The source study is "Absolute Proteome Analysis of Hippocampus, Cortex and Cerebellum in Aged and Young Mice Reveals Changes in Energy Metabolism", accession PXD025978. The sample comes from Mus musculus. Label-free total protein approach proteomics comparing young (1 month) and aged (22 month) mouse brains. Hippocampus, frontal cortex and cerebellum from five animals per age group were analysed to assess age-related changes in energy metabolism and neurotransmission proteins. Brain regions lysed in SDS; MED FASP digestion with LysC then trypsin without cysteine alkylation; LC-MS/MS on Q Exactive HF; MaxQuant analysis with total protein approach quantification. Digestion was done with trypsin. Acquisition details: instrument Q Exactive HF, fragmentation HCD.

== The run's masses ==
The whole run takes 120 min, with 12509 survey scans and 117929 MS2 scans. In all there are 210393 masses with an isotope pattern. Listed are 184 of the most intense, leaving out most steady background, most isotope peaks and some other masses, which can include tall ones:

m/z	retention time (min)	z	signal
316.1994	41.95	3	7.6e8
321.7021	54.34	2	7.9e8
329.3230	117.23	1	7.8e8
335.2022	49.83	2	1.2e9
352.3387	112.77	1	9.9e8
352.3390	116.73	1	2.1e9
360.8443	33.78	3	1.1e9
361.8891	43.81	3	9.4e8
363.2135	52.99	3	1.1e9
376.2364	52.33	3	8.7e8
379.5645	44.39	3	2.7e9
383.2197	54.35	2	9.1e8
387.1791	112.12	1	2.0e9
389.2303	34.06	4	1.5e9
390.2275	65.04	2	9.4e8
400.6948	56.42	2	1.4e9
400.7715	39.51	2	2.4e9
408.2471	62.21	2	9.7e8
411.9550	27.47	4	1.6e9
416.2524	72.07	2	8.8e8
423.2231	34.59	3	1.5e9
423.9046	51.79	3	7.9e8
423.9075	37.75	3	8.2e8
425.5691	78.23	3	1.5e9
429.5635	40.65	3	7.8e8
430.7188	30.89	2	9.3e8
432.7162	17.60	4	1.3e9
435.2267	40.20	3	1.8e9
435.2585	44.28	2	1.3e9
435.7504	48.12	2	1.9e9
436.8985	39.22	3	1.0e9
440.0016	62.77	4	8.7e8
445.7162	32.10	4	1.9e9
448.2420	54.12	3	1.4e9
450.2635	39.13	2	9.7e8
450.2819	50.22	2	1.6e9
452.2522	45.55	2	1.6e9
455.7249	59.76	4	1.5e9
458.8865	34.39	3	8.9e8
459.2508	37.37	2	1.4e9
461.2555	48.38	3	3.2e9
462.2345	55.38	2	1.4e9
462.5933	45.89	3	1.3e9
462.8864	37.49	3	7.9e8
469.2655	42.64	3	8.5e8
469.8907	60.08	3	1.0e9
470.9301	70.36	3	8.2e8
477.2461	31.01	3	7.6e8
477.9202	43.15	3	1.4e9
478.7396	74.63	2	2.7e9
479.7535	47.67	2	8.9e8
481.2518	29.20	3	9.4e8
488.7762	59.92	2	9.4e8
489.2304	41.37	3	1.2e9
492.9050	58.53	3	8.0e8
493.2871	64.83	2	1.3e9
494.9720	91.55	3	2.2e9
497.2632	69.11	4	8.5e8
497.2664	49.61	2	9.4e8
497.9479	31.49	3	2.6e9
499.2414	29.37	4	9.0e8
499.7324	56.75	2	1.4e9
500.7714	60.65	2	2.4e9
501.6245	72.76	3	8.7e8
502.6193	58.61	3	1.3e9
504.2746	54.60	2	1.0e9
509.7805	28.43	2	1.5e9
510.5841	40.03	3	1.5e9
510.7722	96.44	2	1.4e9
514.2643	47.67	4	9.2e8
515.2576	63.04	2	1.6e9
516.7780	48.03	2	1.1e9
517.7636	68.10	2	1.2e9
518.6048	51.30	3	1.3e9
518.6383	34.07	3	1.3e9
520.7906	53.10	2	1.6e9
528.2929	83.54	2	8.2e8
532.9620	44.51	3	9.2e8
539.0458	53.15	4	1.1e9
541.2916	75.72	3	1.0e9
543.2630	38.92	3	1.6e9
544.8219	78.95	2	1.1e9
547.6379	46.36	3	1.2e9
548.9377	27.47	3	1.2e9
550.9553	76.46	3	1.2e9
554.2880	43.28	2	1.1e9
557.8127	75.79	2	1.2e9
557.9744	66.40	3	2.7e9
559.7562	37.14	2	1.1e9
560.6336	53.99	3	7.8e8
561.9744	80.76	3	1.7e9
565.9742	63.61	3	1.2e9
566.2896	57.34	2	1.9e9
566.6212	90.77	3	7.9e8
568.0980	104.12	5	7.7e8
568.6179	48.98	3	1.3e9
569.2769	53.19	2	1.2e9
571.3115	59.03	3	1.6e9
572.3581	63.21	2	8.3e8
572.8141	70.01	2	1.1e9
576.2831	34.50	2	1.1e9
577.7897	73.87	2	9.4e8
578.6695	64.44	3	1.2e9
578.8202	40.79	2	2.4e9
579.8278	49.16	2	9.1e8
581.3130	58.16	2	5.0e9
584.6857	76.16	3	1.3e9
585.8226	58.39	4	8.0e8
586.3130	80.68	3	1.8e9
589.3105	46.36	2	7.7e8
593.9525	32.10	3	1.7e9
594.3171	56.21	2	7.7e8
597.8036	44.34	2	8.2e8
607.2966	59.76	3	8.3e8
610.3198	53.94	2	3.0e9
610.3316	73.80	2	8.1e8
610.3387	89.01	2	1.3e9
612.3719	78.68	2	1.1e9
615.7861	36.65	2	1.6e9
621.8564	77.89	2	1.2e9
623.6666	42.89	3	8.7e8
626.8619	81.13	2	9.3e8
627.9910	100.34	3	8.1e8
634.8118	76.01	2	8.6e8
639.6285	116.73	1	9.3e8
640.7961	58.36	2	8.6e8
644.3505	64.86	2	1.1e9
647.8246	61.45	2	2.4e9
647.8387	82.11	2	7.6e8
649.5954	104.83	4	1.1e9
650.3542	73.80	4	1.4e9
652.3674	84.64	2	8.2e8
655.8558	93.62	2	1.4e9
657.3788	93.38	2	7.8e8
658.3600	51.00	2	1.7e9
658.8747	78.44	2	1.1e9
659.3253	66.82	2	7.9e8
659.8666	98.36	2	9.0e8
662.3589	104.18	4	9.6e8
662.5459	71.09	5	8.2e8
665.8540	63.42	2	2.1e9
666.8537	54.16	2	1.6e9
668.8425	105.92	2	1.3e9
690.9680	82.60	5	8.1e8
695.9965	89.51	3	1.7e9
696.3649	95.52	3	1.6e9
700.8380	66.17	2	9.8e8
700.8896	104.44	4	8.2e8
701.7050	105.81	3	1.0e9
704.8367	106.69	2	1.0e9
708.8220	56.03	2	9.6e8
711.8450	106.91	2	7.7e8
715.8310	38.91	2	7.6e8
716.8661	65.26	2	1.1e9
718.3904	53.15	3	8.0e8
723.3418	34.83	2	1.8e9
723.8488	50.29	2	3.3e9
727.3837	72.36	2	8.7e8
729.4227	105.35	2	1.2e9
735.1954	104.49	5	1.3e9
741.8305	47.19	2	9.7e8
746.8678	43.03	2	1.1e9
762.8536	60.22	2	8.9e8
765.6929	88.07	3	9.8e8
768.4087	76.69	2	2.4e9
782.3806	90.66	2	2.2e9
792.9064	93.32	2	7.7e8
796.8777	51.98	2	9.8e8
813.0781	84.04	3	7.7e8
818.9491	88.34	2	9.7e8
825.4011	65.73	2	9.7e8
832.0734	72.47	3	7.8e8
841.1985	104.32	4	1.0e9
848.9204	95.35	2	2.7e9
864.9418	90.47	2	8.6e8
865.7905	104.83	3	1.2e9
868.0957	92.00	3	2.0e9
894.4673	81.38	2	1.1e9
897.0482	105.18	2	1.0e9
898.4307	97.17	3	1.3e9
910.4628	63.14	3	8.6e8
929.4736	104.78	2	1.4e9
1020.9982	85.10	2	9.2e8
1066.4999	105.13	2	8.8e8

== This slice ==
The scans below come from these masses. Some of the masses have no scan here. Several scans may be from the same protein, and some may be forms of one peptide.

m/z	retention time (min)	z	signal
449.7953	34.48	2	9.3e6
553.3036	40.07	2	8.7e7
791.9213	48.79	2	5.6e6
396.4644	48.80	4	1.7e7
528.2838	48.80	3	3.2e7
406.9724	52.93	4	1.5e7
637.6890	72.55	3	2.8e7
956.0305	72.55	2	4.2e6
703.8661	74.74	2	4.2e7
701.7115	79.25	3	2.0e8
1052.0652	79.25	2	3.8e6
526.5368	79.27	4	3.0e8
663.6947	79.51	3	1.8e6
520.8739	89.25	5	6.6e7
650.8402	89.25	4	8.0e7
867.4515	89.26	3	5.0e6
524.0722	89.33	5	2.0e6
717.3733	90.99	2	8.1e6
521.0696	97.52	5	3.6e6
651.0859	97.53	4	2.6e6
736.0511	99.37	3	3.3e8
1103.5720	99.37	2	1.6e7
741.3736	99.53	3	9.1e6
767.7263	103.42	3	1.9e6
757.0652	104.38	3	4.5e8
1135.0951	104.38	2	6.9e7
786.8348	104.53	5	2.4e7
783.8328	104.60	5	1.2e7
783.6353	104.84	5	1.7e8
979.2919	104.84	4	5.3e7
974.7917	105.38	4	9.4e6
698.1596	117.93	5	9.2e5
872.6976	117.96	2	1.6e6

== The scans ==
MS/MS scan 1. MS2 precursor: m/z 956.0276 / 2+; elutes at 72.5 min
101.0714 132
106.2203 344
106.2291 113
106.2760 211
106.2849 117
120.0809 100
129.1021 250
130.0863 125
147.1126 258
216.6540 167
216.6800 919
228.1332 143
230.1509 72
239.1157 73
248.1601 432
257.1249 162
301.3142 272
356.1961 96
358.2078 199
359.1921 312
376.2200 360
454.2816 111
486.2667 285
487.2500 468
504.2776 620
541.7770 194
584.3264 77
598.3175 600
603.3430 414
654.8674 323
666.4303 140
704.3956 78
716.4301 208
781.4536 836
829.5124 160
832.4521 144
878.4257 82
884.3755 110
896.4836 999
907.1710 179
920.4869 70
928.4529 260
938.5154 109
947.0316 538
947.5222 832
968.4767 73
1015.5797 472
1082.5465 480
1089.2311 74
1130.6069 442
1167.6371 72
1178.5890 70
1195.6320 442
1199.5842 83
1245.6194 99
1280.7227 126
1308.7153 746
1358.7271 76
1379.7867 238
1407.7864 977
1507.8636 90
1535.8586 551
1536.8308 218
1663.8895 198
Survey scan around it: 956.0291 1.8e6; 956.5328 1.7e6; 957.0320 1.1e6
Ions assigned:
* 101.0714 = Imm-Q
* 129.1021 = y1-H2O
* 130.0863 = y1-NH3
* 147.1126 = y1
* 228.1332 = int(VQ)
* 230.1509 = y2-H2O
* 248.1601 = y2
* 257.1249 = int(QQ)
* 358.2078 = y3-H2O
* 359.1921 = y3-NH3
* 376.2200 = y3
* 454.2816 = b4
* 486.2667 = y4-H2O
* 487.2500 = y4-NH3
* 504.2776 = y4
* 541.7770 = b10²⁺
* 598.3175 = b11²⁺
* 603.3430 = y5
* 654.8674 = b12²⁺
* 666.4303 = b6
* 704.3956 = b13²⁺
* 716.4301 = y6
* 781.4536 = b7
* 829.5124 = y7
* 832.4521 = b15²⁺
* 896.4836 = b8
* 947.0316 = parent-H2O²⁺
* 947.5222 = parent-NH3²⁺
* 1015.5797 = y9
* 1082.5465 = b10
* 1130.6069 = y10
* 1167.6371 = a11
* 1195.6320 = b11
* 1245.6194 = y11
* 1280.7227 = a12
* 1308.7153 = b12
* 1358.7271 = y12
* 1379.7867 = a13
* 1407.7864 = b13
* 1535.8586 = b14
* 1663.8895 = b15
Leading candidate: PVTRVLDDGELLVQQTK [0.99]

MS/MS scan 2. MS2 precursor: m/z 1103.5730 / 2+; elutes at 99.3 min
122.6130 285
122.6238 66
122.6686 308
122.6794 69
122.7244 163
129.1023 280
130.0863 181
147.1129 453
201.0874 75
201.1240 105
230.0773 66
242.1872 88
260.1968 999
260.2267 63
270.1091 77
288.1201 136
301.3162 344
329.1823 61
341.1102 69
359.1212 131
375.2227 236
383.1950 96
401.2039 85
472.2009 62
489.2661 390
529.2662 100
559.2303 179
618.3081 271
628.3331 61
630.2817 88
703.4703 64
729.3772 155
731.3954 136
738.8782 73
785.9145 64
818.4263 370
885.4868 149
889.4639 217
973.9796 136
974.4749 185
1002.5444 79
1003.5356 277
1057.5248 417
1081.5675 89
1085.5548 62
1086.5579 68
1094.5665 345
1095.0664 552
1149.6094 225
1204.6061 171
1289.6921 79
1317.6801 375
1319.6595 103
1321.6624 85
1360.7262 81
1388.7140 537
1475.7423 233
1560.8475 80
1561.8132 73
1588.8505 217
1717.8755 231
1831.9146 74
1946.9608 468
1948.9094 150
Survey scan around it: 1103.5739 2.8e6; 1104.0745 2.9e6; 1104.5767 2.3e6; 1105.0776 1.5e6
Ions assigned:
* 129.1023 = y1-H2O
* 130.0863 = y1-NH3
* 147.1129 = y1
* 201.0874 = b2
* 201.1240 = int(SL)
* 230.0773 = int(ND)
* 242.1872 = y2-H2O
* 260.1968 = y2
* 270.1091 = b3-H2O
* 288.1201 = b3
* 329.1823 = int(SLQ)
* 341.1102 = int(END-H2O)
* 359.1212 = int(END)
* 375.2227 = y3
* 383.1950 = b4-H2O
* 401.2039 = b4
* 472.2009 = int(LEND)
* 489.2661 = y4
* 529.2662 = b5
* 618.3081 = y5
* 628.3331 = b6
* 729.3772 = b7
* 731.3954 = y6
* 785.9145 = b15-H2O²⁺
* 818.4263 = y7
* 885.4868 = b8
* 889.4639 = y8
* 973.9796 = b18²⁺
* 974.4749 = b18²⁺ isotope
* 1002.5444 = y9
* 1003.5356 = y18²⁺
* 1057.5248 = b10
* 1094.5665 = parent-H2O²⁺
* 1095.0664 = parent-NH3²⁺
* 1149.6094 = y10
* 1204.6061 = b11
* 1289.6921 = a12
* 1317.6801 = b12
* 1321.6624 = y12
* 1360.7262 = a13
* 1388.7140 = b13
* 1475.7423 = b14
* 1560.8475 = a15
* 1561.8132 = y14-NH3
* 1588.8505 = b15
* 1717.8755 = b16
* 1831.9146 = b17
* 1946.9608 = b18
Leading candidate: AESLQVTRGDFLASLENDIK [0.99]

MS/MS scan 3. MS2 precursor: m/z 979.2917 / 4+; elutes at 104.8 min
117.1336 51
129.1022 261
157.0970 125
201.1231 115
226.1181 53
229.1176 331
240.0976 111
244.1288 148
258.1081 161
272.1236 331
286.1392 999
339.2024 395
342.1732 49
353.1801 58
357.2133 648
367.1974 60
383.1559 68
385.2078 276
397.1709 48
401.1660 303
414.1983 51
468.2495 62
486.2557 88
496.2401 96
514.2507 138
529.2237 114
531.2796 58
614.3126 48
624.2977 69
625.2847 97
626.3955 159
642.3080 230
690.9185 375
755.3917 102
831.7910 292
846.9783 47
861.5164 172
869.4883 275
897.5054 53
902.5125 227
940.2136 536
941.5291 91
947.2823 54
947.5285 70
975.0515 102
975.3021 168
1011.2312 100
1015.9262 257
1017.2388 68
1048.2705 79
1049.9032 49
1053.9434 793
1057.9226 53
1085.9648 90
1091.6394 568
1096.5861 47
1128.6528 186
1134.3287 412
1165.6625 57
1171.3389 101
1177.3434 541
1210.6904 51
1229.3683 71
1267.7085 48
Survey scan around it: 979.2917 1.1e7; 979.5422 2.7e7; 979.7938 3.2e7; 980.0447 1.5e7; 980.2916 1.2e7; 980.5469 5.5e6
Ions assigned:
* 129.1022 = y1-H2O
* 157.0970 = int(GV)
* 201.1231 = a2
* 229.1176 = b2
* 240.0976 = int(EQ-H2O)
* 258.1081 = int(EQ)
* 272.1236 = int(DGV)
* 286.1392 = b3
* 357.2133 = y3-H2O
* 367.1974 = b4-H2O
* 385.2078 = b4
* 401.1660 = int(DGVE)
* 414.1983 = int(GVEQ)
* 486.2557 = a5
* 496.2401 = b5-H2O
* 514.2507 = b5
* 614.3126 = a6
* 624.2977 = b6-H2O
* 625.2847 = b6-NH3
* 626.3955 = y11²⁺
* 642.3080 = b6
* 690.9185 = y12²⁺
* 755.3917 = b7
* 831.7910 = y22³⁺
* 861.5164 = y15²⁺
* 869.4883 = y23³⁺
* 902.5125 = y24³⁺
* 940.2136 = y25³⁺
* 975.0515 = parent-NH3⁴⁺
* 975.3021 = parent-NH3⁴⁺ isotope
* 1015.9262 = y27³⁺
* 1053.9434 = y28³⁺
* 1091.6394 = y29³⁺
* 1134.3287 = y30³⁺
* 1177.3434 = y31³⁺
* 1229.3683 = y33³⁺
* 1267.7085 = y34³⁺
Leading candidate: IDGVEQLNNILVIGMTNRPDLIDEALLRPGRLEVK [0.90]

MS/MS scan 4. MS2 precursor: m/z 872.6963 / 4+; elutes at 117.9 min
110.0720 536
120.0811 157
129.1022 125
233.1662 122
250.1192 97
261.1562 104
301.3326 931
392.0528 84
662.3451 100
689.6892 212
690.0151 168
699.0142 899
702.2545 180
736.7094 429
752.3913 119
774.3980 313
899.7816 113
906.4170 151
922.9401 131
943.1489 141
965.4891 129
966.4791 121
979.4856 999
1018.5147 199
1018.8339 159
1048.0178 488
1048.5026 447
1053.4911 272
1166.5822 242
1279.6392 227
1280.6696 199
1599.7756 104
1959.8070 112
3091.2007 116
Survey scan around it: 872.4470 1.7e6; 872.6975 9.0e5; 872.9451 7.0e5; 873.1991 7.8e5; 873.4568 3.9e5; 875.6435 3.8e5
Ions assigned:
* 110.0720 = Imm-H
* 120.0811 = Imm-F
* 129.1022 = y1-H2O
* 233.1662 = a2
* 250.1192 = y2
* 261.1562 = b2
* 662.3451 = y6
* 699.0142 = b19³⁺
* 736.7094 = b20³⁺
* 774.3980 = b21³⁺
* 906.4170 = y8
* 922.9401 = b17²⁺
* 979.4856 = b18²⁺
* 1018.5147 = b27³⁺
* 1048.0178 = b19²⁺
* 1053.4911 = y9
* 1166.5822 = y10
* 1279.6392 = y11
Leading candidate: LFADAEEEQRRLGANSGLHIIIFDEIDAICK isolated at M+1 [0.90]

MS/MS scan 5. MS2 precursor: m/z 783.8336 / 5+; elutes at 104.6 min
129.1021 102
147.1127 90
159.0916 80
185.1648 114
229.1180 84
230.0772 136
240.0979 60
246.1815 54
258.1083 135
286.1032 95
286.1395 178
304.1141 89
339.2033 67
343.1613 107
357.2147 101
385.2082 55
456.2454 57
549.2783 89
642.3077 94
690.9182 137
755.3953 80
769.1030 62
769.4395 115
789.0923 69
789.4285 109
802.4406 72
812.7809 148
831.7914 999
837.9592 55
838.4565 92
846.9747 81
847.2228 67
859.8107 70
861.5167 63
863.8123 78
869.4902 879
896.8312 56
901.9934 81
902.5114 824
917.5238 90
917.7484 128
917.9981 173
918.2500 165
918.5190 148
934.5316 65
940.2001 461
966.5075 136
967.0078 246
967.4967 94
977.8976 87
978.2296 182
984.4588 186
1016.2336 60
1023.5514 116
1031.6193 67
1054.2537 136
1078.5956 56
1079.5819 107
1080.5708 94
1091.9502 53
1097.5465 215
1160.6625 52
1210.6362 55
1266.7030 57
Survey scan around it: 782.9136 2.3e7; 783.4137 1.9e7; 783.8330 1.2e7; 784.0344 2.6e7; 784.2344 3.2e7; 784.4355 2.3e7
Against scan 3, the neutral mass is about 0.99 Da heavier. The peaks in common include that scan's b6, b7, y12²⁺, y15²⁺, y22³⁺, y23³⁺, y24³⁺ and y25³⁺. Shifted by that mass, divided by the ion's charge: scan 3's y28³⁺ to 1054.2537, y29³⁺ to 1091.9502.
Ions assigned:
* 129.1021 = y1-H2O
* 147.1127 = y1
* 229.1180 = b2
* 230.0772 = int(NN(deam))
* 240.0979 = int(EQ-H2O)
* 246.1815 = y2
* 258.1083 = int(EQ)
* 286.1395 = b3
* 343.1613 = int(LNN(deam))
* 357.2147 = y3-H2O
* 385.2082 = b4
* 456.2454 = int(LNN(deam)I)
* 642.3077 = b6
* 690.9182 = y12²⁺
* 755.3953 = b7
* 769.1030 = y20³⁺
* 769.4395 = y20³⁺ isotope
* 812.7809 = y21³⁺
* 831.7914 = y22³⁺
* 861.5167 = y15²⁺
* 869.4902 = y23³⁺
* 902.5114 = y24³⁺
* 940.2001 = y25³⁺
* 977.8976 = y26³⁺
* 978.2296 = y26³⁺ isotope
* 984.4588 = b9
* 1016.2336 = y27³⁺
* 1054.2537 = y28³⁺
* 1091.9502 = y29³⁺
* 1097.5465 = b10
* 1210.6362 = b11
Leading candidate: IDGVEQLNN(deam)ILVIGMTNRPDLIDEALLRPGRLEVK [0.55]; else IDGVEQLN(deam)NILVIGMTNRPDLIDEALLRPGRLEVK [0.40]
The doubt is over which residue is modified.

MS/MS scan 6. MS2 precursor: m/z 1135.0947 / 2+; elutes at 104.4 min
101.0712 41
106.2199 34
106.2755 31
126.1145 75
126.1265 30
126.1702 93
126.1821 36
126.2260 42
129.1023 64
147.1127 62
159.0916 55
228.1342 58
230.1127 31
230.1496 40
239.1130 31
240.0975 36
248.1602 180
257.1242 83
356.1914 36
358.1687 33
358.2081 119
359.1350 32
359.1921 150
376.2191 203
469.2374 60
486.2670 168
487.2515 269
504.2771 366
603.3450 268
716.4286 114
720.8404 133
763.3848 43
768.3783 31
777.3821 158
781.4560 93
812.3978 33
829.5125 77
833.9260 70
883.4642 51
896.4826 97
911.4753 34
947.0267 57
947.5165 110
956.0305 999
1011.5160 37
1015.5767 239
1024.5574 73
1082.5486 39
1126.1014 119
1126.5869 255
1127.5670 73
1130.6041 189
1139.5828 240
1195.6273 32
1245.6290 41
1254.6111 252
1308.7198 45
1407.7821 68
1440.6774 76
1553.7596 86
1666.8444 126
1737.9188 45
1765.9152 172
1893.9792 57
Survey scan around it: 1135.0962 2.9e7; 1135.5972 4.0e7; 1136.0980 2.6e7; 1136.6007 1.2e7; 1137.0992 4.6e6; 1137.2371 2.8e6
Relative to scan 1, this peptide measures about 358.13 Da heavier. Recurring here: that scan's y3, y4, y5, y6, y7, y9, y10 and y11. Shifted by that mass: that scan's b4 to 812.3978 (b7 here), b6 to 1024.5574 (b9 here), b7 to 1139.5828 (b10 here), b8 to 1254.6111 (b11 here), b10 to 1440.6774 (b13 here).
Ions assigned:
* 101.0712 = Imm-Q
* 129.1023 = y1-H2O
* 147.1127 = y1
* 159.0916 = Imm-W
* 228.1342 = int(VQ)
* 230.1127 = int(QT)
* 230.1496 = y2-H2O
* 248.1602 = y2
* 257.1242 = int(QQ)
* 356.1914 = int(VQQ)
* 358.1687 = int(QQT)
* 358.2081 = y3-H2O
* 359.1350 = b3
* 359.1921 = y3-NH3
* 376.2191 = y3
* 486.2670 = y4-H2O
* 487.2515 = y4-NH3
* 504.2771 = y4
* 603.3450 = y5
* 716.4286 = y6
* 720.8404 = b13²⁺
* 768.3783 = b14-H2O²⁺
* 777.3821 = b14²⁺
* 812.3978 = b7
* 829.5125 = y7
* 833.9260 = b15²⁺
* 883.4642 = b16²⁺
* 911.4753 = b8
* 947.0267 = y17-H2O²⁺
* 947.5165 = y17-NH3²⁺
* 956.0305 = y17²⁺
* 1011.5160 = b18²⁺
* 1015.5767 = y9
* 1024.5574 = b9
* 1126.5869 = parent-NH3²⁺
* 1130.6041 = y10
* 1139.5828 = b10
* 1245.6290 = y11
* 1254.6111 = b11
* 1440.6774 = b13
* 1553.7596 = b14
* 1666.8444 = b15
* 1737.9188 = a16
* 1765.9152 = b16
* 1893.9792 = b17
Leading candidate: WGDPVTRVLDDGELLVQQTK [0.98]

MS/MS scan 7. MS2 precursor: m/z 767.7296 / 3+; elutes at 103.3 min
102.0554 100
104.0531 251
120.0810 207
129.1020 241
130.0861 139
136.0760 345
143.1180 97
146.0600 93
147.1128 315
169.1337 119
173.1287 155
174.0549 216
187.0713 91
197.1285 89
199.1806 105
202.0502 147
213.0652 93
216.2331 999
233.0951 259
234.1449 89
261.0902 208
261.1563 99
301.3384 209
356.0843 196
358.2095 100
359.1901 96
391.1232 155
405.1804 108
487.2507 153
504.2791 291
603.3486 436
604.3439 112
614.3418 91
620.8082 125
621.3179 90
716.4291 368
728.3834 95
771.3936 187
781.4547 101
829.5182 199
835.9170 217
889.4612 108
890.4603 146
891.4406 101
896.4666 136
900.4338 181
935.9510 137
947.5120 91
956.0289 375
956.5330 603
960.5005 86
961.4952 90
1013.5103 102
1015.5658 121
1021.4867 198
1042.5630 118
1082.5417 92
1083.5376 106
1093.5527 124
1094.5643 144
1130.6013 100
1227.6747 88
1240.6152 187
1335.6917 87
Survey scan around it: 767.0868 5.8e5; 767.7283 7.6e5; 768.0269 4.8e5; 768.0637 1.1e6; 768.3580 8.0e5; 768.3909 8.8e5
Ions assigned:
* 102.0554 = Imm-E
* 129.1020 = y1-H2O
* 130.0861 = y1-NH3
* 147.1128 = y1
* 358.2095 = y3-H2O
* 359.1901 = y3-NH3
* 391.1232 = b3
* 487.2507 = y4-NH3
* 504.2791 = y4
* 603.3486 = y5
* 716.4291 = y6
* 829.5182 = y7
* 890.4603 = b16-H2O²⁺
* 947.5120 = y17-NH3²⁺
* 956.0289 = y17²⁺
* 956.5330 = y17²⁺ isotope
* 1015.5658 = y9
* 1130.6013 = y10
Leading candidate: W(diox)GDPVTRVLDDGELLVQQTK [0.40]

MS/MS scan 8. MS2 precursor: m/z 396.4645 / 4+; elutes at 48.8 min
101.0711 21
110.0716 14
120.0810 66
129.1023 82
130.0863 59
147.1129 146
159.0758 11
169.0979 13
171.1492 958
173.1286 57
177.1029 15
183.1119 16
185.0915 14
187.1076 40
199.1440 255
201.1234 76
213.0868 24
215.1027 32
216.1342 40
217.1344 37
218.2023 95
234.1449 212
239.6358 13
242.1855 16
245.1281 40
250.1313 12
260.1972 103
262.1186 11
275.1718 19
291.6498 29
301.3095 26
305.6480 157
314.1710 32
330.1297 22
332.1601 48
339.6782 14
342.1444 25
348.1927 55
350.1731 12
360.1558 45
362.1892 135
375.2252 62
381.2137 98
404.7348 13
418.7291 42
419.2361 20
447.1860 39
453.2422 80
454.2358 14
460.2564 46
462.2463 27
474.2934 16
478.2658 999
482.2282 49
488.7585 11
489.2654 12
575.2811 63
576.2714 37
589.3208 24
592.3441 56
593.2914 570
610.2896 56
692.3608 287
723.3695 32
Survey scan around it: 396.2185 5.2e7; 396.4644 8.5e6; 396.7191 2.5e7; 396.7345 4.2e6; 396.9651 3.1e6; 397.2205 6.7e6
Ions assigned:
* 101.0711 = Imm-Q
* 110.0716 = Imm-H
* 129.1023 = y1-H2O
* 130.0863 = y1-NH3
* 147.1129 = y1
* 242.1855 = y2-H2O
* 260.1972 = y2
* 305.6480 = b5²⁺
* 362.1892 = b6²⁺
* 375.2252 = y3
* 418.7291 = b7²⁺
* 453.2422 = b8-H2O²⁺
* 454.2358 = a4
* 462.2463 = b8²⁺
* 474.2934 = y4
* 482.2282 = b4
* 488.7585 = b9-H2O²⁺
* 589.3208 = y5
* 610.2896 = b5
* 723.3695 = b6
Leading candidate: MRGHQLLSADVDIK [0.99]

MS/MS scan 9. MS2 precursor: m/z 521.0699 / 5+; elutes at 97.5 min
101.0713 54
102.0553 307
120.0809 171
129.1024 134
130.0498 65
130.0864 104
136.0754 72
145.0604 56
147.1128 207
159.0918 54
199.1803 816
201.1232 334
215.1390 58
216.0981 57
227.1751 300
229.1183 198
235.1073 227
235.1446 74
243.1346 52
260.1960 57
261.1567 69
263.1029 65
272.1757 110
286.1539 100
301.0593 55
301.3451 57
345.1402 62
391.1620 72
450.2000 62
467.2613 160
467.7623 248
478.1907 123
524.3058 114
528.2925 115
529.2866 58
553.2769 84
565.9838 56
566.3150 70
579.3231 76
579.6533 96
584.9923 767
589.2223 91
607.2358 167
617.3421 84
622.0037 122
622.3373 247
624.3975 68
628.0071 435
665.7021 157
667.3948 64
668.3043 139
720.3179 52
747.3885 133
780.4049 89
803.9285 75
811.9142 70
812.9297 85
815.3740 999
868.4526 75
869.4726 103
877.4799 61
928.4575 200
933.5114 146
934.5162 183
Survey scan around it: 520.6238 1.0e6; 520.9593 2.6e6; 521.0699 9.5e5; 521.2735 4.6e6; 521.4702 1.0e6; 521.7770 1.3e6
Ions assigned:
* 101.0713 = Imm-Q
* 102.0553 = Imm-E
* 120.0809 = Imm-F
* 129.1024 = y1-H2O
* 130.0864 = y1-NH3
* 147.1128 = y1
* 216.0981 = int(SGA)
* 235.1073 = a2
* 260.1960 = y2
* 263.1029 = b2
* 345.1402 = int(SGAE)
* 391.1620 = int(STAM)
* 450.2000 = a5
* 478.1907 = b5
* 528.2925 = y14³⁺
* 529.2866 = y9²⁺
* 565.9838 = y15³⁺
* 566.3150 = y15³⁺ isotope
* 584.9923 = y16³⁺
* 589.2223 = b6-H2O
* 607.2358 = b6
* 628.0071 = y17³⁺
* 665.7021 = y18³⁺
* 667.3948 = y5
* 720.3179 = b7
* 780.4049 = y22³⁺
* 869.4726 = y7
Leading candidate: N(deam)FSGAELEGLVRAAQSTAMNRHIK [0.98]

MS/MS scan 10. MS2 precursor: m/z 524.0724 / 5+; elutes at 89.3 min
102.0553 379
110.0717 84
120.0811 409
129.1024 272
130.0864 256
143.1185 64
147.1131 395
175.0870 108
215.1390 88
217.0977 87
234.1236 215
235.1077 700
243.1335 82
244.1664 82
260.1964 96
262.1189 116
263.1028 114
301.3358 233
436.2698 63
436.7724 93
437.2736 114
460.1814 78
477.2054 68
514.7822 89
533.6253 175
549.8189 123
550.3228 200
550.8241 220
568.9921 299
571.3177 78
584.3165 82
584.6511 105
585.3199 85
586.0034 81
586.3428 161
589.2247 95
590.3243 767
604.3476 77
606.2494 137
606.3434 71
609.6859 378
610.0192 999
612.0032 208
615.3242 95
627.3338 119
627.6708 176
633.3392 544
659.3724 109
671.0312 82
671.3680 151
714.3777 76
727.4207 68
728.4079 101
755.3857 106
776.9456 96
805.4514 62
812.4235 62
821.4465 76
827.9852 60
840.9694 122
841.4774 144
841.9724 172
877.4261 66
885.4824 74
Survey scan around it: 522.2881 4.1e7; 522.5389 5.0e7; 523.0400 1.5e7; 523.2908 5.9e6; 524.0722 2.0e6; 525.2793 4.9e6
Ions assigned:
* 102.0553 = Imm-E
* 110.0717 = Imm-H
* 120.0811 = Imm-F
* 129.1024 = y1-H2O
* 130.0864 = y1-NH3
* 147.1131 = y1
* 234.1236 = a2
* 260.1964 = y2
* 262.1189 = b2
* 460.1814 = b5-NH3
* 477.2054 = b5
* 533.6253 = y14³⁺
* 571.3177 = y15³⁺
* 589.2247 = b6-NH3
* 590.3243 = y16³⁺
* 606.2494 = b6
* 633.3392 = y17³⁺
* 671.0312 = y18³⁺
* 671.3680 = y18³⁺ isotope
* 885.4824 = y7
Leading candidate: NFSGAELEGLVRAAQSTAM(ox)NRHIK [0.90]

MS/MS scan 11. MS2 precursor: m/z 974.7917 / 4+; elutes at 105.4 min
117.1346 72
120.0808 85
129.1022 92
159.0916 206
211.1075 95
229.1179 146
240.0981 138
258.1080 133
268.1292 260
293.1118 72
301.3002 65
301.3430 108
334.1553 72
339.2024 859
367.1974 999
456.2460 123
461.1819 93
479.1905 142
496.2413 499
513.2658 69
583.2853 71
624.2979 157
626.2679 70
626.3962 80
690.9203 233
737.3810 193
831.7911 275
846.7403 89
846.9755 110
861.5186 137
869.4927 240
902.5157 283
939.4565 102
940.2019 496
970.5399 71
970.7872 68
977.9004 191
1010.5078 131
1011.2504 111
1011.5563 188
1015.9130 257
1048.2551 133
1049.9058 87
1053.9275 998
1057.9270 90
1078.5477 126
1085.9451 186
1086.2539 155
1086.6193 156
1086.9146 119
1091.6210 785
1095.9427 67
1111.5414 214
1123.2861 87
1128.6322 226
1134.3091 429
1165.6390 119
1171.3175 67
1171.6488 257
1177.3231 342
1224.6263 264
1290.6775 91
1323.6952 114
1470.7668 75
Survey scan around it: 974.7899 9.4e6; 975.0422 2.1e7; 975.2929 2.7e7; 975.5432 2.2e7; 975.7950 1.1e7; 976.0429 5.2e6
Ions assigned:
* 129.1022 = y1-H2O
* 211.1075 = b2
* 229.1179 = int(VE)
* 240.0981 = int(EQ-H2O)
* 258.1080 = int(EQ)
* 268.1292 = b3
* 339.2024 = a4
* 367.1974 = b4
* 496.2413 = b5
* 624.2979 = b6
* 626.3962 = y11²⁺
* 690.9203 = y12²⁺
* 737.3810 = b7
* 831.7911 = y22³⁺
* 861.5186 = y15²⁺
* 869.4927 = y23³⁺
* 902.5157 = y24³⁺
* 940.2019 = y25³⁺
* 970.5399 = parent-NH3⁴⁺
* 970.7872 = parent-NH3⁴⁺ isotope
* 977.9004 = y26³⁺
* 1015.9130 = y27³⁺
* 1053.9275 = y28³⁺
* 1078.5477 = b10
* 1091.6210 = y29³⁺
* 1134.3091 = y30³⁺
* 1177.3231 = y31³⁺
Leading candidate: ID(-h2o)GVEQLNNILVIGMTNRPDLIDEALLRPGRLEVK [0.35]

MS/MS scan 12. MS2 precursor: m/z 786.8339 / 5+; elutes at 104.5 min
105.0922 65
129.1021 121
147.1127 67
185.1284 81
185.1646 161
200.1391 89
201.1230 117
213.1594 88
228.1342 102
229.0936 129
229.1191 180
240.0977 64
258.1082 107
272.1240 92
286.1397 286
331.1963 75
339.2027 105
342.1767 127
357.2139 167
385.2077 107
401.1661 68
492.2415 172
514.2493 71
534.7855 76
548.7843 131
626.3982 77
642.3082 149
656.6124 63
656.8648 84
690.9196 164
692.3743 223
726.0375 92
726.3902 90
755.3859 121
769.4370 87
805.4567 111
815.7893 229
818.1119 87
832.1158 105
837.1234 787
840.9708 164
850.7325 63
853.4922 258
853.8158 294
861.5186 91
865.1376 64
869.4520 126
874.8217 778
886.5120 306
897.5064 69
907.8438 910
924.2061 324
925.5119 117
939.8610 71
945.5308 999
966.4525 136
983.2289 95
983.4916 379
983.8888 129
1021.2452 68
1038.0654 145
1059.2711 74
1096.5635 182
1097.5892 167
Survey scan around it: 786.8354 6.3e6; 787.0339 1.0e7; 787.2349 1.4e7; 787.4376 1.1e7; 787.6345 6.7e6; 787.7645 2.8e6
Compared with scan 3, this peptide measures about 16.00 Da heavier. Recurring here: that scan's b3, b4, b5, b6, b7, y11²⁺, y12²⁺ and y15²⁺. Shifted by that mass, divided by the ion's charge: that scan's y22³⁺ to 837.1234, y23³⁺ to 874.8217, y24³⁺ to 907.8438, y25³⁺ to 945.5308, y27³⁺ to 1021.2452.
Ions assigned:
* 129.1021 = y1-H2O
* 147.1127 = y1
* 185.1284 = int(AL)
* 185.1646 = int(LV-CO)
* 200.1391 = int(LN-CO)
* 201.1230 = a2
* 213.1594 = int(LV)
* 228.1342 = int(LN)
* 229.0936 = int(NN)
* 229.1191 = b2
* 240.0977 = int(EQ-H2O)
* 258.1082 = int(EQ)
* 272.1240 = int(DGV)
* 286.1397 = b3
* 342.1767 = int(LNN)
* 357.2139 = y3-H2O
* 385.2077 = b4
* 401.1661 = int(DGVE)
* 514.2493 = b5
* 626.3982 = y11²⁺
* 642.3082 = b6
* 690.9196 = y12²⁺
* 755.3859 = b7
* 818.1119 = y21³⁺
* 837.1234 = y22³⁺
* 861.5186 = y15²⁺
* 874.8217 = y23³⁺
* 907.8438 = y24³⁺
* 945.5308 = y25³⁺
* 966.4525 = b9-NH3
* 983.2289 = y26³⁺
* 1021.2452 = y27³⁺
* 1059.2711 = y28³⁺
* 1096.5635 = b10
Leading candidate: IDGVEQLNNILVIGM(ox)TNRPDLIDEALLRPGRLEVK [0.99]

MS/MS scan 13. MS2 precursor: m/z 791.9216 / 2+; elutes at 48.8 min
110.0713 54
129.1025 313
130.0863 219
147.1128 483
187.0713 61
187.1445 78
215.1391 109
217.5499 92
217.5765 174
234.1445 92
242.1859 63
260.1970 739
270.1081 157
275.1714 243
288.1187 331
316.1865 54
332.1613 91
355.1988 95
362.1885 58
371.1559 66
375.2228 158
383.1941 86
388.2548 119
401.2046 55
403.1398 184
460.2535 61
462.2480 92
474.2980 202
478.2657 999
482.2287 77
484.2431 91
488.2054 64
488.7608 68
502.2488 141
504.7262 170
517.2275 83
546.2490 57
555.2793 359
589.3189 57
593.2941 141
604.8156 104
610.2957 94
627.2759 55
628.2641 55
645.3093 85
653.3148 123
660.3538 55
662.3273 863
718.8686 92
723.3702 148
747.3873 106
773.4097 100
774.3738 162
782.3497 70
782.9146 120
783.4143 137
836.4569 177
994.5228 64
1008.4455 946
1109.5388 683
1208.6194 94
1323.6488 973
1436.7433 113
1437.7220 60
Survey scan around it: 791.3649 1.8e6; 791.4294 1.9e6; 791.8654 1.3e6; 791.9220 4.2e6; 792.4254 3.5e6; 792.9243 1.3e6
Same neutral mass as scan 8, at another charge and at about the same time. Shared peaks include that scan's b4, b6, b8²⁺, y1, y2, y3 and y5.
Ions assigned:
* 110.0713 = Imm-H
* 129.1025 = y1-H2O
* 130.0863 = y1-NH3
* 147.1128 = y1
* 187.0713 = int(AD)
* 242.1859 = y2-H2O
* 260.1970 = y2
* 375.2228 = y3
* 462.2480 = b8²⁺
* 482.2287 = b4
* 488.7608 = b9-H2O²⁺
* 555.2793 = b10²⁺
* 589.3189 = y5
* 604.8156 = b11²⁺
* 653.3148 = b12-H2O²⁺
* 660.3538 = y6
* 662.3273 = b12²⁺
* 718.8686 = b13²⁺
* 723.3702 = b6
* 747.3873 = y7
* 782.9146 = parent-H2O²⁺
* 783.4143 = parent-NH3²⁺
* 836.4569 = b7
* 994.5228 = b9
* 1208.6194 = b11
* 1323.6488 = b12
* 1436.7433 = b13
Leading candidate: MRGHQLLSADVDIK [0.99]

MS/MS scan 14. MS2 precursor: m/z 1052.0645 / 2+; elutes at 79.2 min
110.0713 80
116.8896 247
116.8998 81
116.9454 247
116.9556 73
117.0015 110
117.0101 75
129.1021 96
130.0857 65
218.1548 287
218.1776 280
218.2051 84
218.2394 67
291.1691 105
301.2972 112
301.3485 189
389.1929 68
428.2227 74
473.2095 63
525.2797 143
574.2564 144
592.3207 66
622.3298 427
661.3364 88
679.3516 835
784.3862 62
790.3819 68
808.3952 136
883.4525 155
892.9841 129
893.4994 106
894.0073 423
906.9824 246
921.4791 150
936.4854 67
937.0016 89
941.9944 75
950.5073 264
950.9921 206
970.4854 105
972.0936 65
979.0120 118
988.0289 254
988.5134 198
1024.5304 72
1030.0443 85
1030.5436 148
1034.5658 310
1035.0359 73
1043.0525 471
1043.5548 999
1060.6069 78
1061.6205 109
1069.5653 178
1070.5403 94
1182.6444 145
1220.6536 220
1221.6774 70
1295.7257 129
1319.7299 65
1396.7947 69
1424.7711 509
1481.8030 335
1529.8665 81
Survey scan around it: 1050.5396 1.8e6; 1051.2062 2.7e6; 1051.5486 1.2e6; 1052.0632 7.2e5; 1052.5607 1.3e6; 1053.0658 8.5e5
Ions assigned:
* 110.0713 = Imm-H
* 129.1021 = y1-H2O
* 130.0857 = y1-NH3
* 291.1691 = y3
* 389.1929 = int(GPPH)
* 428.2227 = y4
* 473.2095 = b4
* 525.2797 = y5
* 574.2564 = b5
* 622.3298 = y6
* 661.3364 = y7-H2O
* 679.3516 = y7
* 784.3862 = b7
* 790.3819 = y8-H2O
* 808.3952 = y8
* 883.4525 = b8
* 894.0073 = y17²⁺
* 906.9824 = b17²⁺
* 921.4791 = y9
* 941.9944 = b18-NH3²⁺
* 950.5073 = b18²⁺
* 970.4854 = b9
* 979.0120 = b19²⁺
* 1034.5658 = y10
* 1043.0525 = parent-H2O²⁺
* 1043.5548 = parent-NH3²⁺
* 1069.5653 = b10
* 1182.6444 = b11
* 1220.6536 = y12
* 1295.7257 = b12
* 1319.7299 = y13
* 1424.7711 = b13
* 1481.8030 = b14
* 1529.8665 = y15
Leading candidate: NSDRTPLVSVLLEGPPHSGK [0.99]

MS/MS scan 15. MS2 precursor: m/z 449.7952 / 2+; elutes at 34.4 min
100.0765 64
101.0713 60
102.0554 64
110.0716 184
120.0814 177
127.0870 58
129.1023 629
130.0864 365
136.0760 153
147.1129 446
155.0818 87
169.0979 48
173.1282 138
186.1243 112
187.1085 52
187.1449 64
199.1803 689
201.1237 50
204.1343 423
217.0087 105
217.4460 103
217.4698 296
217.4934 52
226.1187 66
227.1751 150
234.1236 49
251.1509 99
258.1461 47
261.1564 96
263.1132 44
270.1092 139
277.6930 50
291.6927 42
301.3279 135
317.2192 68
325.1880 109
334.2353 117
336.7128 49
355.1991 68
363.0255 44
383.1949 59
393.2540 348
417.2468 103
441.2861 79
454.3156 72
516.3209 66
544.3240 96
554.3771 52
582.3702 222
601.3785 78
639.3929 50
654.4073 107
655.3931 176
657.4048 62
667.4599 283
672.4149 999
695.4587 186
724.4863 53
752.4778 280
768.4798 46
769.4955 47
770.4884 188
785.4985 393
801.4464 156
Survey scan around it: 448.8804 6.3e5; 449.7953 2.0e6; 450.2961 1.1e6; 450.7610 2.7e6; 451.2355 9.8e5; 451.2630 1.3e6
Ions assigned:
* 101.0713 = Imm-Q
* 129.1023 = y1-H2O
* 130.0864 = y1-NH3
* 147.1129 = y1
* 186.1243 = y2-H2O
* 187.1085 = y2-NH3
* 199.1803 = a2
* 204.1343 = y2
* 227.1751 = b2
* 291.6927 = b5²⁺
* 317.2192 = y3
* 336.7128 = y6²⁺
* 393.2540 = y7²⁺
* 441.2861 = parent-NH3²⁺
* 454.3156 = b4
* 554.3771 = a5
* 582.3702 = b5
* 601.3785 = y5
* 655.3931 = y6-NH3
* 667.4599 = a6
* 672.4149 = y6
* 695.4587 = b6
* 724.4863 = a7
* 752.4778 = b7
* 768.4798 = y7-NH3
* 785.4985 = y7
Leading candidate: LLARQIGK [0.99]

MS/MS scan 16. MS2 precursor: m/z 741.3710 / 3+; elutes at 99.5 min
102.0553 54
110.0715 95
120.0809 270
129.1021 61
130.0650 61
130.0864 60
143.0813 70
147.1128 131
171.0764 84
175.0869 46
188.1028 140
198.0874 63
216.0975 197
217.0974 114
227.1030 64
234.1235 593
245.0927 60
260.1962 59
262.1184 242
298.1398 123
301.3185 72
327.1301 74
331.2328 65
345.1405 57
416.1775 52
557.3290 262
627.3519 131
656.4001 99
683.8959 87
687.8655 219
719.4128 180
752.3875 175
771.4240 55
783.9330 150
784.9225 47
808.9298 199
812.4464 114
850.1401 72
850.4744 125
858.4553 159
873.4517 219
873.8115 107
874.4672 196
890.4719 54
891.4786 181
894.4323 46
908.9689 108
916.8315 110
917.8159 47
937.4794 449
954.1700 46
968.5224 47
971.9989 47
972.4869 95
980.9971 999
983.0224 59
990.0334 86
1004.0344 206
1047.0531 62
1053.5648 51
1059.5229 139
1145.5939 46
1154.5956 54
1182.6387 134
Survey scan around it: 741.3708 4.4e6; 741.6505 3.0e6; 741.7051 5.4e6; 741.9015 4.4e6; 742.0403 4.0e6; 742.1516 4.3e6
Ions assigned:
* 102.0553 = Imm-E
* 120.0809 = Imm-F
* 143.0813 = int(AA)
* 234.1235 = a2
* 245.0927 = b2-NH3
* 262.1184 = b2
* 687.8655 = y13²⁺
* 752.3875 = y14²⁺
* 808.9298 = y15²⁺
* 873.4517 = y16²⁺
* 908.9689 = y17²⁺
* 937.4794 = y18²⁺
* 971.9989 = y19-H2O²⁺
* 972.4869 = y19-NH3²⁺
* 980.9971 = y19²⁺
Leading candidate: NFSGAELEGLVRAAQSTAMNR [0.90]
Probably co-isolated: NTEAIGNEVTRLVRLDPGAVSDVPEAIK, charge 4, m/z 741.65; its peaks: y1 147.1128, b2 216.0975, y2 260.1962, y3 331.2328, b3 345.1405, b4 416.1775, y5 557.3290, y6 656.4001, y7 771.4240, y8 858.4553, y12 1182.6387

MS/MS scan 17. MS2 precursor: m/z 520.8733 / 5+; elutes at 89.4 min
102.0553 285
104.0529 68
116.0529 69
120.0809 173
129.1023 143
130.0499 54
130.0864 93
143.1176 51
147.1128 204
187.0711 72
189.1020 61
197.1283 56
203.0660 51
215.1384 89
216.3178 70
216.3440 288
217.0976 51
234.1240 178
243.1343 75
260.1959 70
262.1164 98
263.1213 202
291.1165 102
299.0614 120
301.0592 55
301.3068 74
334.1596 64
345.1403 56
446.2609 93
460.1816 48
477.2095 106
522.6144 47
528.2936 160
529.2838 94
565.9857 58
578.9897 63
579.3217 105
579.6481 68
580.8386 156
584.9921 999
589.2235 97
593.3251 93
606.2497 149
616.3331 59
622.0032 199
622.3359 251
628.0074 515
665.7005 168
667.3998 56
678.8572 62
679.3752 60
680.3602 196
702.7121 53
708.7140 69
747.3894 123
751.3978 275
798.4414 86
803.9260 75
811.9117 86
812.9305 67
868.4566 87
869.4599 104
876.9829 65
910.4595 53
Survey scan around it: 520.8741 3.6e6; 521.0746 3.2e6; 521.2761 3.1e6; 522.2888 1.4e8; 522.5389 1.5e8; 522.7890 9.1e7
Against scan 9, this peptide measures about 0.98 Da lighter. Recurring here: scan 9's y2, y5, y9²⁺, y14³⁺, y15³⁺, y16³⁺, y17³⁺ and y18³⁺. Shifted by that mass: that scan's b2 to 262.1164, b5 to 477.2095, b6 to 606.2497.
Ions assigned:
* 102.0553 = Imm-E
* 104.0529 = Imm-M
* 120.0809 = Imm-F
* 129.1023 = y1-H2O
* 130.0864 = y1-NH3
* 147.1128 = y1
* 187.0711 = int(EG)
* 215.1384 = int(EL-CO)
* 234.1240 = a2
* 243.1343 = int(EL)
* 260.1959 = y2
* 262.1164 = b2
* 345.1403 = int(SGAE)
* 460.1816 = b5-NH3
* 477.2095 = b5
* 528.2936 = y14³⁺
* 529.2838 = y9²⁺
* 565.9857 = y15³⁺
* 584.9921 = y16³⁺
* 589.2235 = b6-NH3
* 606.2497 = b6
* 628.0074 = y17³⁺
* 665.7005 = y18³⁺
* 667.3998 = y5
* 708.7140 = y19³⁺
* 751.3978 = y21³⁺
* 798.4414 = y6
* 876.9829 = y16²⁺
Leading candidate: NFSGAELEGLVRAAQSTAMNRHIK [0.99]

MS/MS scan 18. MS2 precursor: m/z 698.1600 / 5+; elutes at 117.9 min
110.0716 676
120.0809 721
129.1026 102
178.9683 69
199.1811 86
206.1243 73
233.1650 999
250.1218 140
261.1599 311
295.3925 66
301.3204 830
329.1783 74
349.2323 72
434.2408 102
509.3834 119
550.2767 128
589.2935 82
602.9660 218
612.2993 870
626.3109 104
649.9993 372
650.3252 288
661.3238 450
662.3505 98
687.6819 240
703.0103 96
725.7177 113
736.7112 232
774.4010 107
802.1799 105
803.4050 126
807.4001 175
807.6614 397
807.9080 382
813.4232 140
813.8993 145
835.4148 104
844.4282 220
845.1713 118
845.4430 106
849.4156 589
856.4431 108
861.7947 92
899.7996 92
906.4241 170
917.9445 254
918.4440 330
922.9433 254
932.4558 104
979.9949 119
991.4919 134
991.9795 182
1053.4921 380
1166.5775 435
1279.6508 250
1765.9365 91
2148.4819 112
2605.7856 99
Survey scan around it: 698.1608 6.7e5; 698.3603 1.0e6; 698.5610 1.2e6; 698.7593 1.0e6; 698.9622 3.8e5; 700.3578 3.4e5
Ions assigned:
* 110.0716 = Imm-H
* 120.0809 = Imm-F
* 129.1026 = y1-H2O
* 233.1650 = a2
* 250.1218 = y2
* 261.1599 = b2
* 434.2408 = y4
* 662.3505 = y6
* 736.7112 = b20³⁺
* 774.4010 = b21³⁺
* 813.4232 = y14-NH3²⁺
* 906.4241 = y8
* 922.9433 = b17²⁺
* 1053.4921 = y9
* 1166.5775 = y10
* 1279.6508 = y11
Leading candidate: LFADAEEEQRRLGANSGLHIIIFDEIDAICK [0.90]

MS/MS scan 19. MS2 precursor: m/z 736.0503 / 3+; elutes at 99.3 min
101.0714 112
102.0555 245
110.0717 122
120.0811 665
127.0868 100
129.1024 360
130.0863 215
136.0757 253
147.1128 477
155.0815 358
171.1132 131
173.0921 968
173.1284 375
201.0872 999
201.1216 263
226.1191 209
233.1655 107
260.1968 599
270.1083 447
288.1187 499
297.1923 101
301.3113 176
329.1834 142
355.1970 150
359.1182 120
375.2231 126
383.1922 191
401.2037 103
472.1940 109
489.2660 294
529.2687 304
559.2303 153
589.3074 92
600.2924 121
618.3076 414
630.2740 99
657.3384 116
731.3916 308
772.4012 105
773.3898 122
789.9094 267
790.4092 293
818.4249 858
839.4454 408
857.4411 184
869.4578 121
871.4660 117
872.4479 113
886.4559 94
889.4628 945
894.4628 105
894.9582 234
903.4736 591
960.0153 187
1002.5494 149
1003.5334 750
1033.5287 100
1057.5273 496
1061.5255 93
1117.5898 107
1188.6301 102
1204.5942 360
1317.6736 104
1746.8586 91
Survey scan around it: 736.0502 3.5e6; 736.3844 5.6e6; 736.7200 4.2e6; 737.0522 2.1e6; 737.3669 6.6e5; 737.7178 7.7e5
Same neutral mass as scan 2, at another charge and at about the same time. Shared peaks include that scan's y3, y4, y5, y6, y7, y8, y9 and y18²⁺.
Ions assigned:
* 101.0714 = Imm-Q
* 102.0555 = Imm-E
* 120.0811 = Imm-F
* 129.1024 = y1-H2O
* 130.0863 = y1-NH3
* 147.1128 = y1
* 173.0921 = a2
* 173.1284 = int(SL-CO)
* 201.0872 = b2
* 201.1216 = int(SL)
* 260.1968 = y2
* 270.1083 = b3-H2O
* 288.1187 = b3
* 329.1834 = int(SLQ)
* 359.1182 = int(END)
* 375.2231 = y3
* 383.1922 = b4-H2O
* 401.2037 = b4
* 489.2660 = y4
* 618.3076 = y5
* 731.3916 = y6
* 789.9094 = y14²⁺
* 790.4092 = y14²⁺ isotope
* 818.4249 = y7
* 839.4454 = y15²⁺
* 889.4628 = y8
* 894.4628 = y16-H2O²⁺
* 894.9582 = y16-NH3²⁺
* 903.4736 = y16²⁺
* 960.0153 = y17²⁺
* 1002.5494 = y9
* 1003.5334 = y18²⁺
* 1057.5273 = b10
* 1204.5942 = b11
* 1317.6736 = b12
Leading candidate: AESLQVTRGDFLASLENDIK [0.99]

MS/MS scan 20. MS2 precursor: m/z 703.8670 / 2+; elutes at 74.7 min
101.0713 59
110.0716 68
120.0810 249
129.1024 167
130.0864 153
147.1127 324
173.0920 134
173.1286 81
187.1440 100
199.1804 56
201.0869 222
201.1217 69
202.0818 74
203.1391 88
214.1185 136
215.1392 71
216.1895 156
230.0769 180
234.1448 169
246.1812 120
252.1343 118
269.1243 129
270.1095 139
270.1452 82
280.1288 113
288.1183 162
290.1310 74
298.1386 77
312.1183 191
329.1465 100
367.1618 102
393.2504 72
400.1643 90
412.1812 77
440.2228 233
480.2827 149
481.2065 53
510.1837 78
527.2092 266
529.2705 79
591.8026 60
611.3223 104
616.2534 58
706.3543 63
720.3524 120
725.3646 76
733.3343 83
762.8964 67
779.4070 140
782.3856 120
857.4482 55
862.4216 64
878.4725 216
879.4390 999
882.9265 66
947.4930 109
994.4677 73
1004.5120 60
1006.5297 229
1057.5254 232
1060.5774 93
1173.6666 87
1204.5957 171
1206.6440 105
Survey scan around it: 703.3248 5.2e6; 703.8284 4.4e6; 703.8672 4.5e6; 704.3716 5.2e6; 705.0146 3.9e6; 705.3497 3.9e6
Compared with scan 19, the neutral mass is about 799.41 Da lighter. The peaks in common include that scan's b2, b3, b10 and b11. Shifted by that mass: scan 19's y9 to 203.1391 (y2 here).
Ions assigned:
* 101.0713 = Imm-Q
* 120.0810 = Imm-F
* 173.0920 = a2
* 201.0869 = b2
* 203.1391 = y2
* 270.1095 = b3-H2O
* 288.1183 = b3
* 779.4070 = y7
* 878.4725 = y8
* 1006.5297 = y9
* 1057.5254 = b10
* 1204.5957 = b11
* 1206.6440 = y11
Leading candidate: AESLQVTRGDFLA [0.99]

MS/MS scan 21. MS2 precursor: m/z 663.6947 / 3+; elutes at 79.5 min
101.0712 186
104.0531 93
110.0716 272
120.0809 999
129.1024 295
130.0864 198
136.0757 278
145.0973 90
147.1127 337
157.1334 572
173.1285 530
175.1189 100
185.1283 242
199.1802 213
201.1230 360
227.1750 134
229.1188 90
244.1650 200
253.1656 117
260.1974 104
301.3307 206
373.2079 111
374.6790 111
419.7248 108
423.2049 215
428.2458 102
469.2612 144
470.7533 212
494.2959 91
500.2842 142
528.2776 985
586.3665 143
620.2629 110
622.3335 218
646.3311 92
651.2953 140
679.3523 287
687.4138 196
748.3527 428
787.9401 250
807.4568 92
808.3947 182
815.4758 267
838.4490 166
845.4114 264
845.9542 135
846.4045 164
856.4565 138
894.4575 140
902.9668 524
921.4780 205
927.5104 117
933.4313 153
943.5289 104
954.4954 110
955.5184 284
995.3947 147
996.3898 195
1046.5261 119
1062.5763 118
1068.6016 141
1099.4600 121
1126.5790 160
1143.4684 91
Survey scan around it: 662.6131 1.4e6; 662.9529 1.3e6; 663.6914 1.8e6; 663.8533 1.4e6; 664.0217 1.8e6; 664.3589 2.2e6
Compared with scan 14, the neutral mass is about 114.05 Da lighter. The peaks in common include that scan's y6, y7, y8 and y9. Shifted by that mass: that scan's b10 to 955.5184 (b9 here), b11 to 1068.6016 (b10 here).
Ions assigned:
* 110.0716 = Imm-H
* 129.1024 = y1-H2O
* 130.0864 = y1-NH3
* 147.1127 = y1
* 419.7248 = b8-H2O²⁺
* 469.2612 = b9-H2O²⁺
* 622.3335 = y6
* 679.3523 = y7
* 808.3947 = y8
* 838.4490 = b8-H2O
* 856.4565 = b8
* 921.4780 = y9
* 955.5184 = b9
* 1068.6016 = b10
Leading candidate: SDRTPLVSVLLEGPPHSGK [0.90]
Probably co-isolated: ALDDSRFQIQQTANILR, charge 3, m/z 663.69; its peaks: y1 175.1189, b2 185.1283, y5 586.3665, y6 687.4138, y7 815.4758, y8 943.5289, b9 1046.5261

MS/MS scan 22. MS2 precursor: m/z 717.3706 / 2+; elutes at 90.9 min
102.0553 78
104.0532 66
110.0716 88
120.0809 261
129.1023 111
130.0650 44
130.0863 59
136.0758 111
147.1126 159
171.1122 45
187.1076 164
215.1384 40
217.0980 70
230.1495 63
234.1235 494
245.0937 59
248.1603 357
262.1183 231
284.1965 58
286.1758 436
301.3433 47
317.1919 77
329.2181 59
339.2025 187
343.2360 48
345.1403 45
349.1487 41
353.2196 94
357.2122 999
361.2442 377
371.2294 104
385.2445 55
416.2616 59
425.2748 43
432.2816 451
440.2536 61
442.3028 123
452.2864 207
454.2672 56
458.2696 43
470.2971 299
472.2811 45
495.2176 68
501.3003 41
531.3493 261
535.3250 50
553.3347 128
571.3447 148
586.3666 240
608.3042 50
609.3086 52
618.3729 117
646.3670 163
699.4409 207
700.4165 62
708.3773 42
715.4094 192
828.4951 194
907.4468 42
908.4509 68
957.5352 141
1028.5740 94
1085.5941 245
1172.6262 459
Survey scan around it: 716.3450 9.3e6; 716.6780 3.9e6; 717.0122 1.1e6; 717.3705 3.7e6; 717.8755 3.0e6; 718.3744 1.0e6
Ions assigned:
* 102.0553 = Imm-E
* 120.0809 = Imm-F
* 234.1235 = a2
* 245.0937 = b2-NH3
* 262.1183 = b2
* 317.1919 = y3
* 345.1403 = int(SGAE)
* 349.1487 = b3
* 416.2616 = y4
* 586.3666 = y6
* 715.4094 = y7
* 828.4951 = y8
* 957.5352 = y9
* 1028.5740 = y10
* 1085.5941 = y11
* 1172.6262 = y12
Leading candidate: NFSGAELEGLVRAA [0.99]

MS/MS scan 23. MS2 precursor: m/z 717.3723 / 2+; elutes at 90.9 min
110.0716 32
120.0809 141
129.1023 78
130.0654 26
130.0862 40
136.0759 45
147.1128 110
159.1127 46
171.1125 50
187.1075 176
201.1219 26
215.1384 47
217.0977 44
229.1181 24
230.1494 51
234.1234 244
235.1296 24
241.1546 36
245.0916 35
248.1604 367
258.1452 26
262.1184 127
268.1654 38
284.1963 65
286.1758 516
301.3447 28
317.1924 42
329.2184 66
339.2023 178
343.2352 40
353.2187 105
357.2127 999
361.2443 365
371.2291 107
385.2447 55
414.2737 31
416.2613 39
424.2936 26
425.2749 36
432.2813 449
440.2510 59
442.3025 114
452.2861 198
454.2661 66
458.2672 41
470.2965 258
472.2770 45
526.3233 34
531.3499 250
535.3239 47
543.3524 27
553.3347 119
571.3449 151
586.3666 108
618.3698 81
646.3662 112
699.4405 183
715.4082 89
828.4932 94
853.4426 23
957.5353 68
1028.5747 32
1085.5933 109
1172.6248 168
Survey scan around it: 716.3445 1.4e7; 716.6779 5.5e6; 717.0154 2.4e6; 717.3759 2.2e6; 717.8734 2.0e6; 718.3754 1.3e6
The same precursor as scan 22 and at about the same time. Recurring here: that scan's y4, y6, y7, y8, y9, y10, y11 and y12.
Ions assigned:
* 120.0809 = Imm-F
* 234.1234 = a2
* 235.1296 = a2 isotope
* 245.0916 = b2-NH3
* 262.1184 = b2
* 317.1924 = y3
* 416.2613 = y4
* 586.3666 = y6
* 715.4082 = y7
* 828.4932 = y8
* 957.5353 = y9
* 1028.5747 = y10
* 1085.5933 = y11
* 1172.6248 = y12
Leading candidate: NFSGAELEGLVRAA [0.99]

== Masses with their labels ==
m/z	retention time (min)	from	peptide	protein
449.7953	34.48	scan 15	LLARQIGK	Nsf
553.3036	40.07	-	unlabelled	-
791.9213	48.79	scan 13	MRGHQLLSADVDIK	Nsf
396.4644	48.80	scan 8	MRGHQLLSADVDIK	Nsf
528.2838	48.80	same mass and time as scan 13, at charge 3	MRGHQLLSADVDIK	Nsf
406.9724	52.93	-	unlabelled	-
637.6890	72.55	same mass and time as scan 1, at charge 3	PVTRVLDDGELLVQQTK	Nsf
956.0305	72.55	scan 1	PVTRVLDDGELLVQQTK	Nsf
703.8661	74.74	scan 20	AESLQVTRGDFLA	Nsf
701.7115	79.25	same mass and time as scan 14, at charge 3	NSDRTPLVSVLLEGPPHSGK	Nsf
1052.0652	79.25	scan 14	NSDRTPLVSVLLEGPPHSGK	Nsf
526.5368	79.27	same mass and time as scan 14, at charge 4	NSDRTPLVSVLLEGPPHSGK	Nsf
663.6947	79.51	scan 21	SDRTPLVSVLLEGPPHSGK	Nsf
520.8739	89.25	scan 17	NFSGAELEGLVRAAQSTAMNRHIK	Nsf
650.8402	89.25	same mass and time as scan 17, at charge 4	NFSGAELEGLVRAAQSTAMNRHIK	Nsf
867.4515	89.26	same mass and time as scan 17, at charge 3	NFSGAELEGLVRAAQSTAMNRHIK	Nsf
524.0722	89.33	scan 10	NFSGAELEGLVRAAQSTAM(ox)NRHIK	Nsf
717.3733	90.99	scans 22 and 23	NFSGAELEGLVRAA	Nsf
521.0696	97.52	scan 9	N(deam)FSGAELEGLVRAAQSTAMNRHIK	Nsf
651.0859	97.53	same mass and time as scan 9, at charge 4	N(deam)FSGAELEGLVRAAQSTAMNRHIK	Nsf
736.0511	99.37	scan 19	AESLQVTRGDFLASLENDIK	Nsf
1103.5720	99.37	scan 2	AESLQVTRGDFLASLENDIK	Nsf
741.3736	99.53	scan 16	NFSGAELEGLVRAAQSTAMNR	Nsf
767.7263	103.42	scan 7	W(diox)GDPVTRVLDDGELLVQQTK (only a guess)	Nsf, if the peptide is right
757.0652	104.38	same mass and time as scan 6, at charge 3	WGDPVTRVLDDGELLVQQTK	Nsf
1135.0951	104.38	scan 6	WGDPVTRVLDDGELLVQQTK	Nsf
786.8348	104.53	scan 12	IDGVEQLNNILVIGM(ox)TNRPDLIDEALLRPGRLEVK	Nsf
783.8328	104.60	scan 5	IDGVEQLNN(deam)ILVIGMTNRPDLIDEALLRPGRLEVK (site uncertain)	Nsf
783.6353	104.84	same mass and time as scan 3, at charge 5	IDGVEQLNNILVIGMTNRPDLIDEALLRPGRLEVK	Nsf
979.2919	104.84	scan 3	IDGVEQLNNILVIGMTNRPDLIDEALLRPGRLEVK	Nsf
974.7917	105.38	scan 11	ID(-h2o)GVEQLNNILVIGMTNRPDLIDEALLRPGRLEVK (only a guess)	Nsf, if the peptide is right
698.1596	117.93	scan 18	LFADAEEEQRRLGANSGLHIIIFDEIDAICK	Nsf
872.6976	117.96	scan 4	LFADAEEEQRRLGANSGLHIIIFDEIDAICK isolated at M+1	Nsf

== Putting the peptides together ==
- Scans 1, 2, 3, 4, 5, 6, 8, 9, 10, 12, 13, 14, 15, 16, 17, 18, 19, 20, 21, 22 and 23: 13 peptides of Vesicle-fusing ATPase (Nsf, P46460). These scans cover residues 268-275, 305-335, 358-392, 414-427, 435-458, 470-489 and 510-549 of its 744 residues. Scans 7 and 11 may belong here too.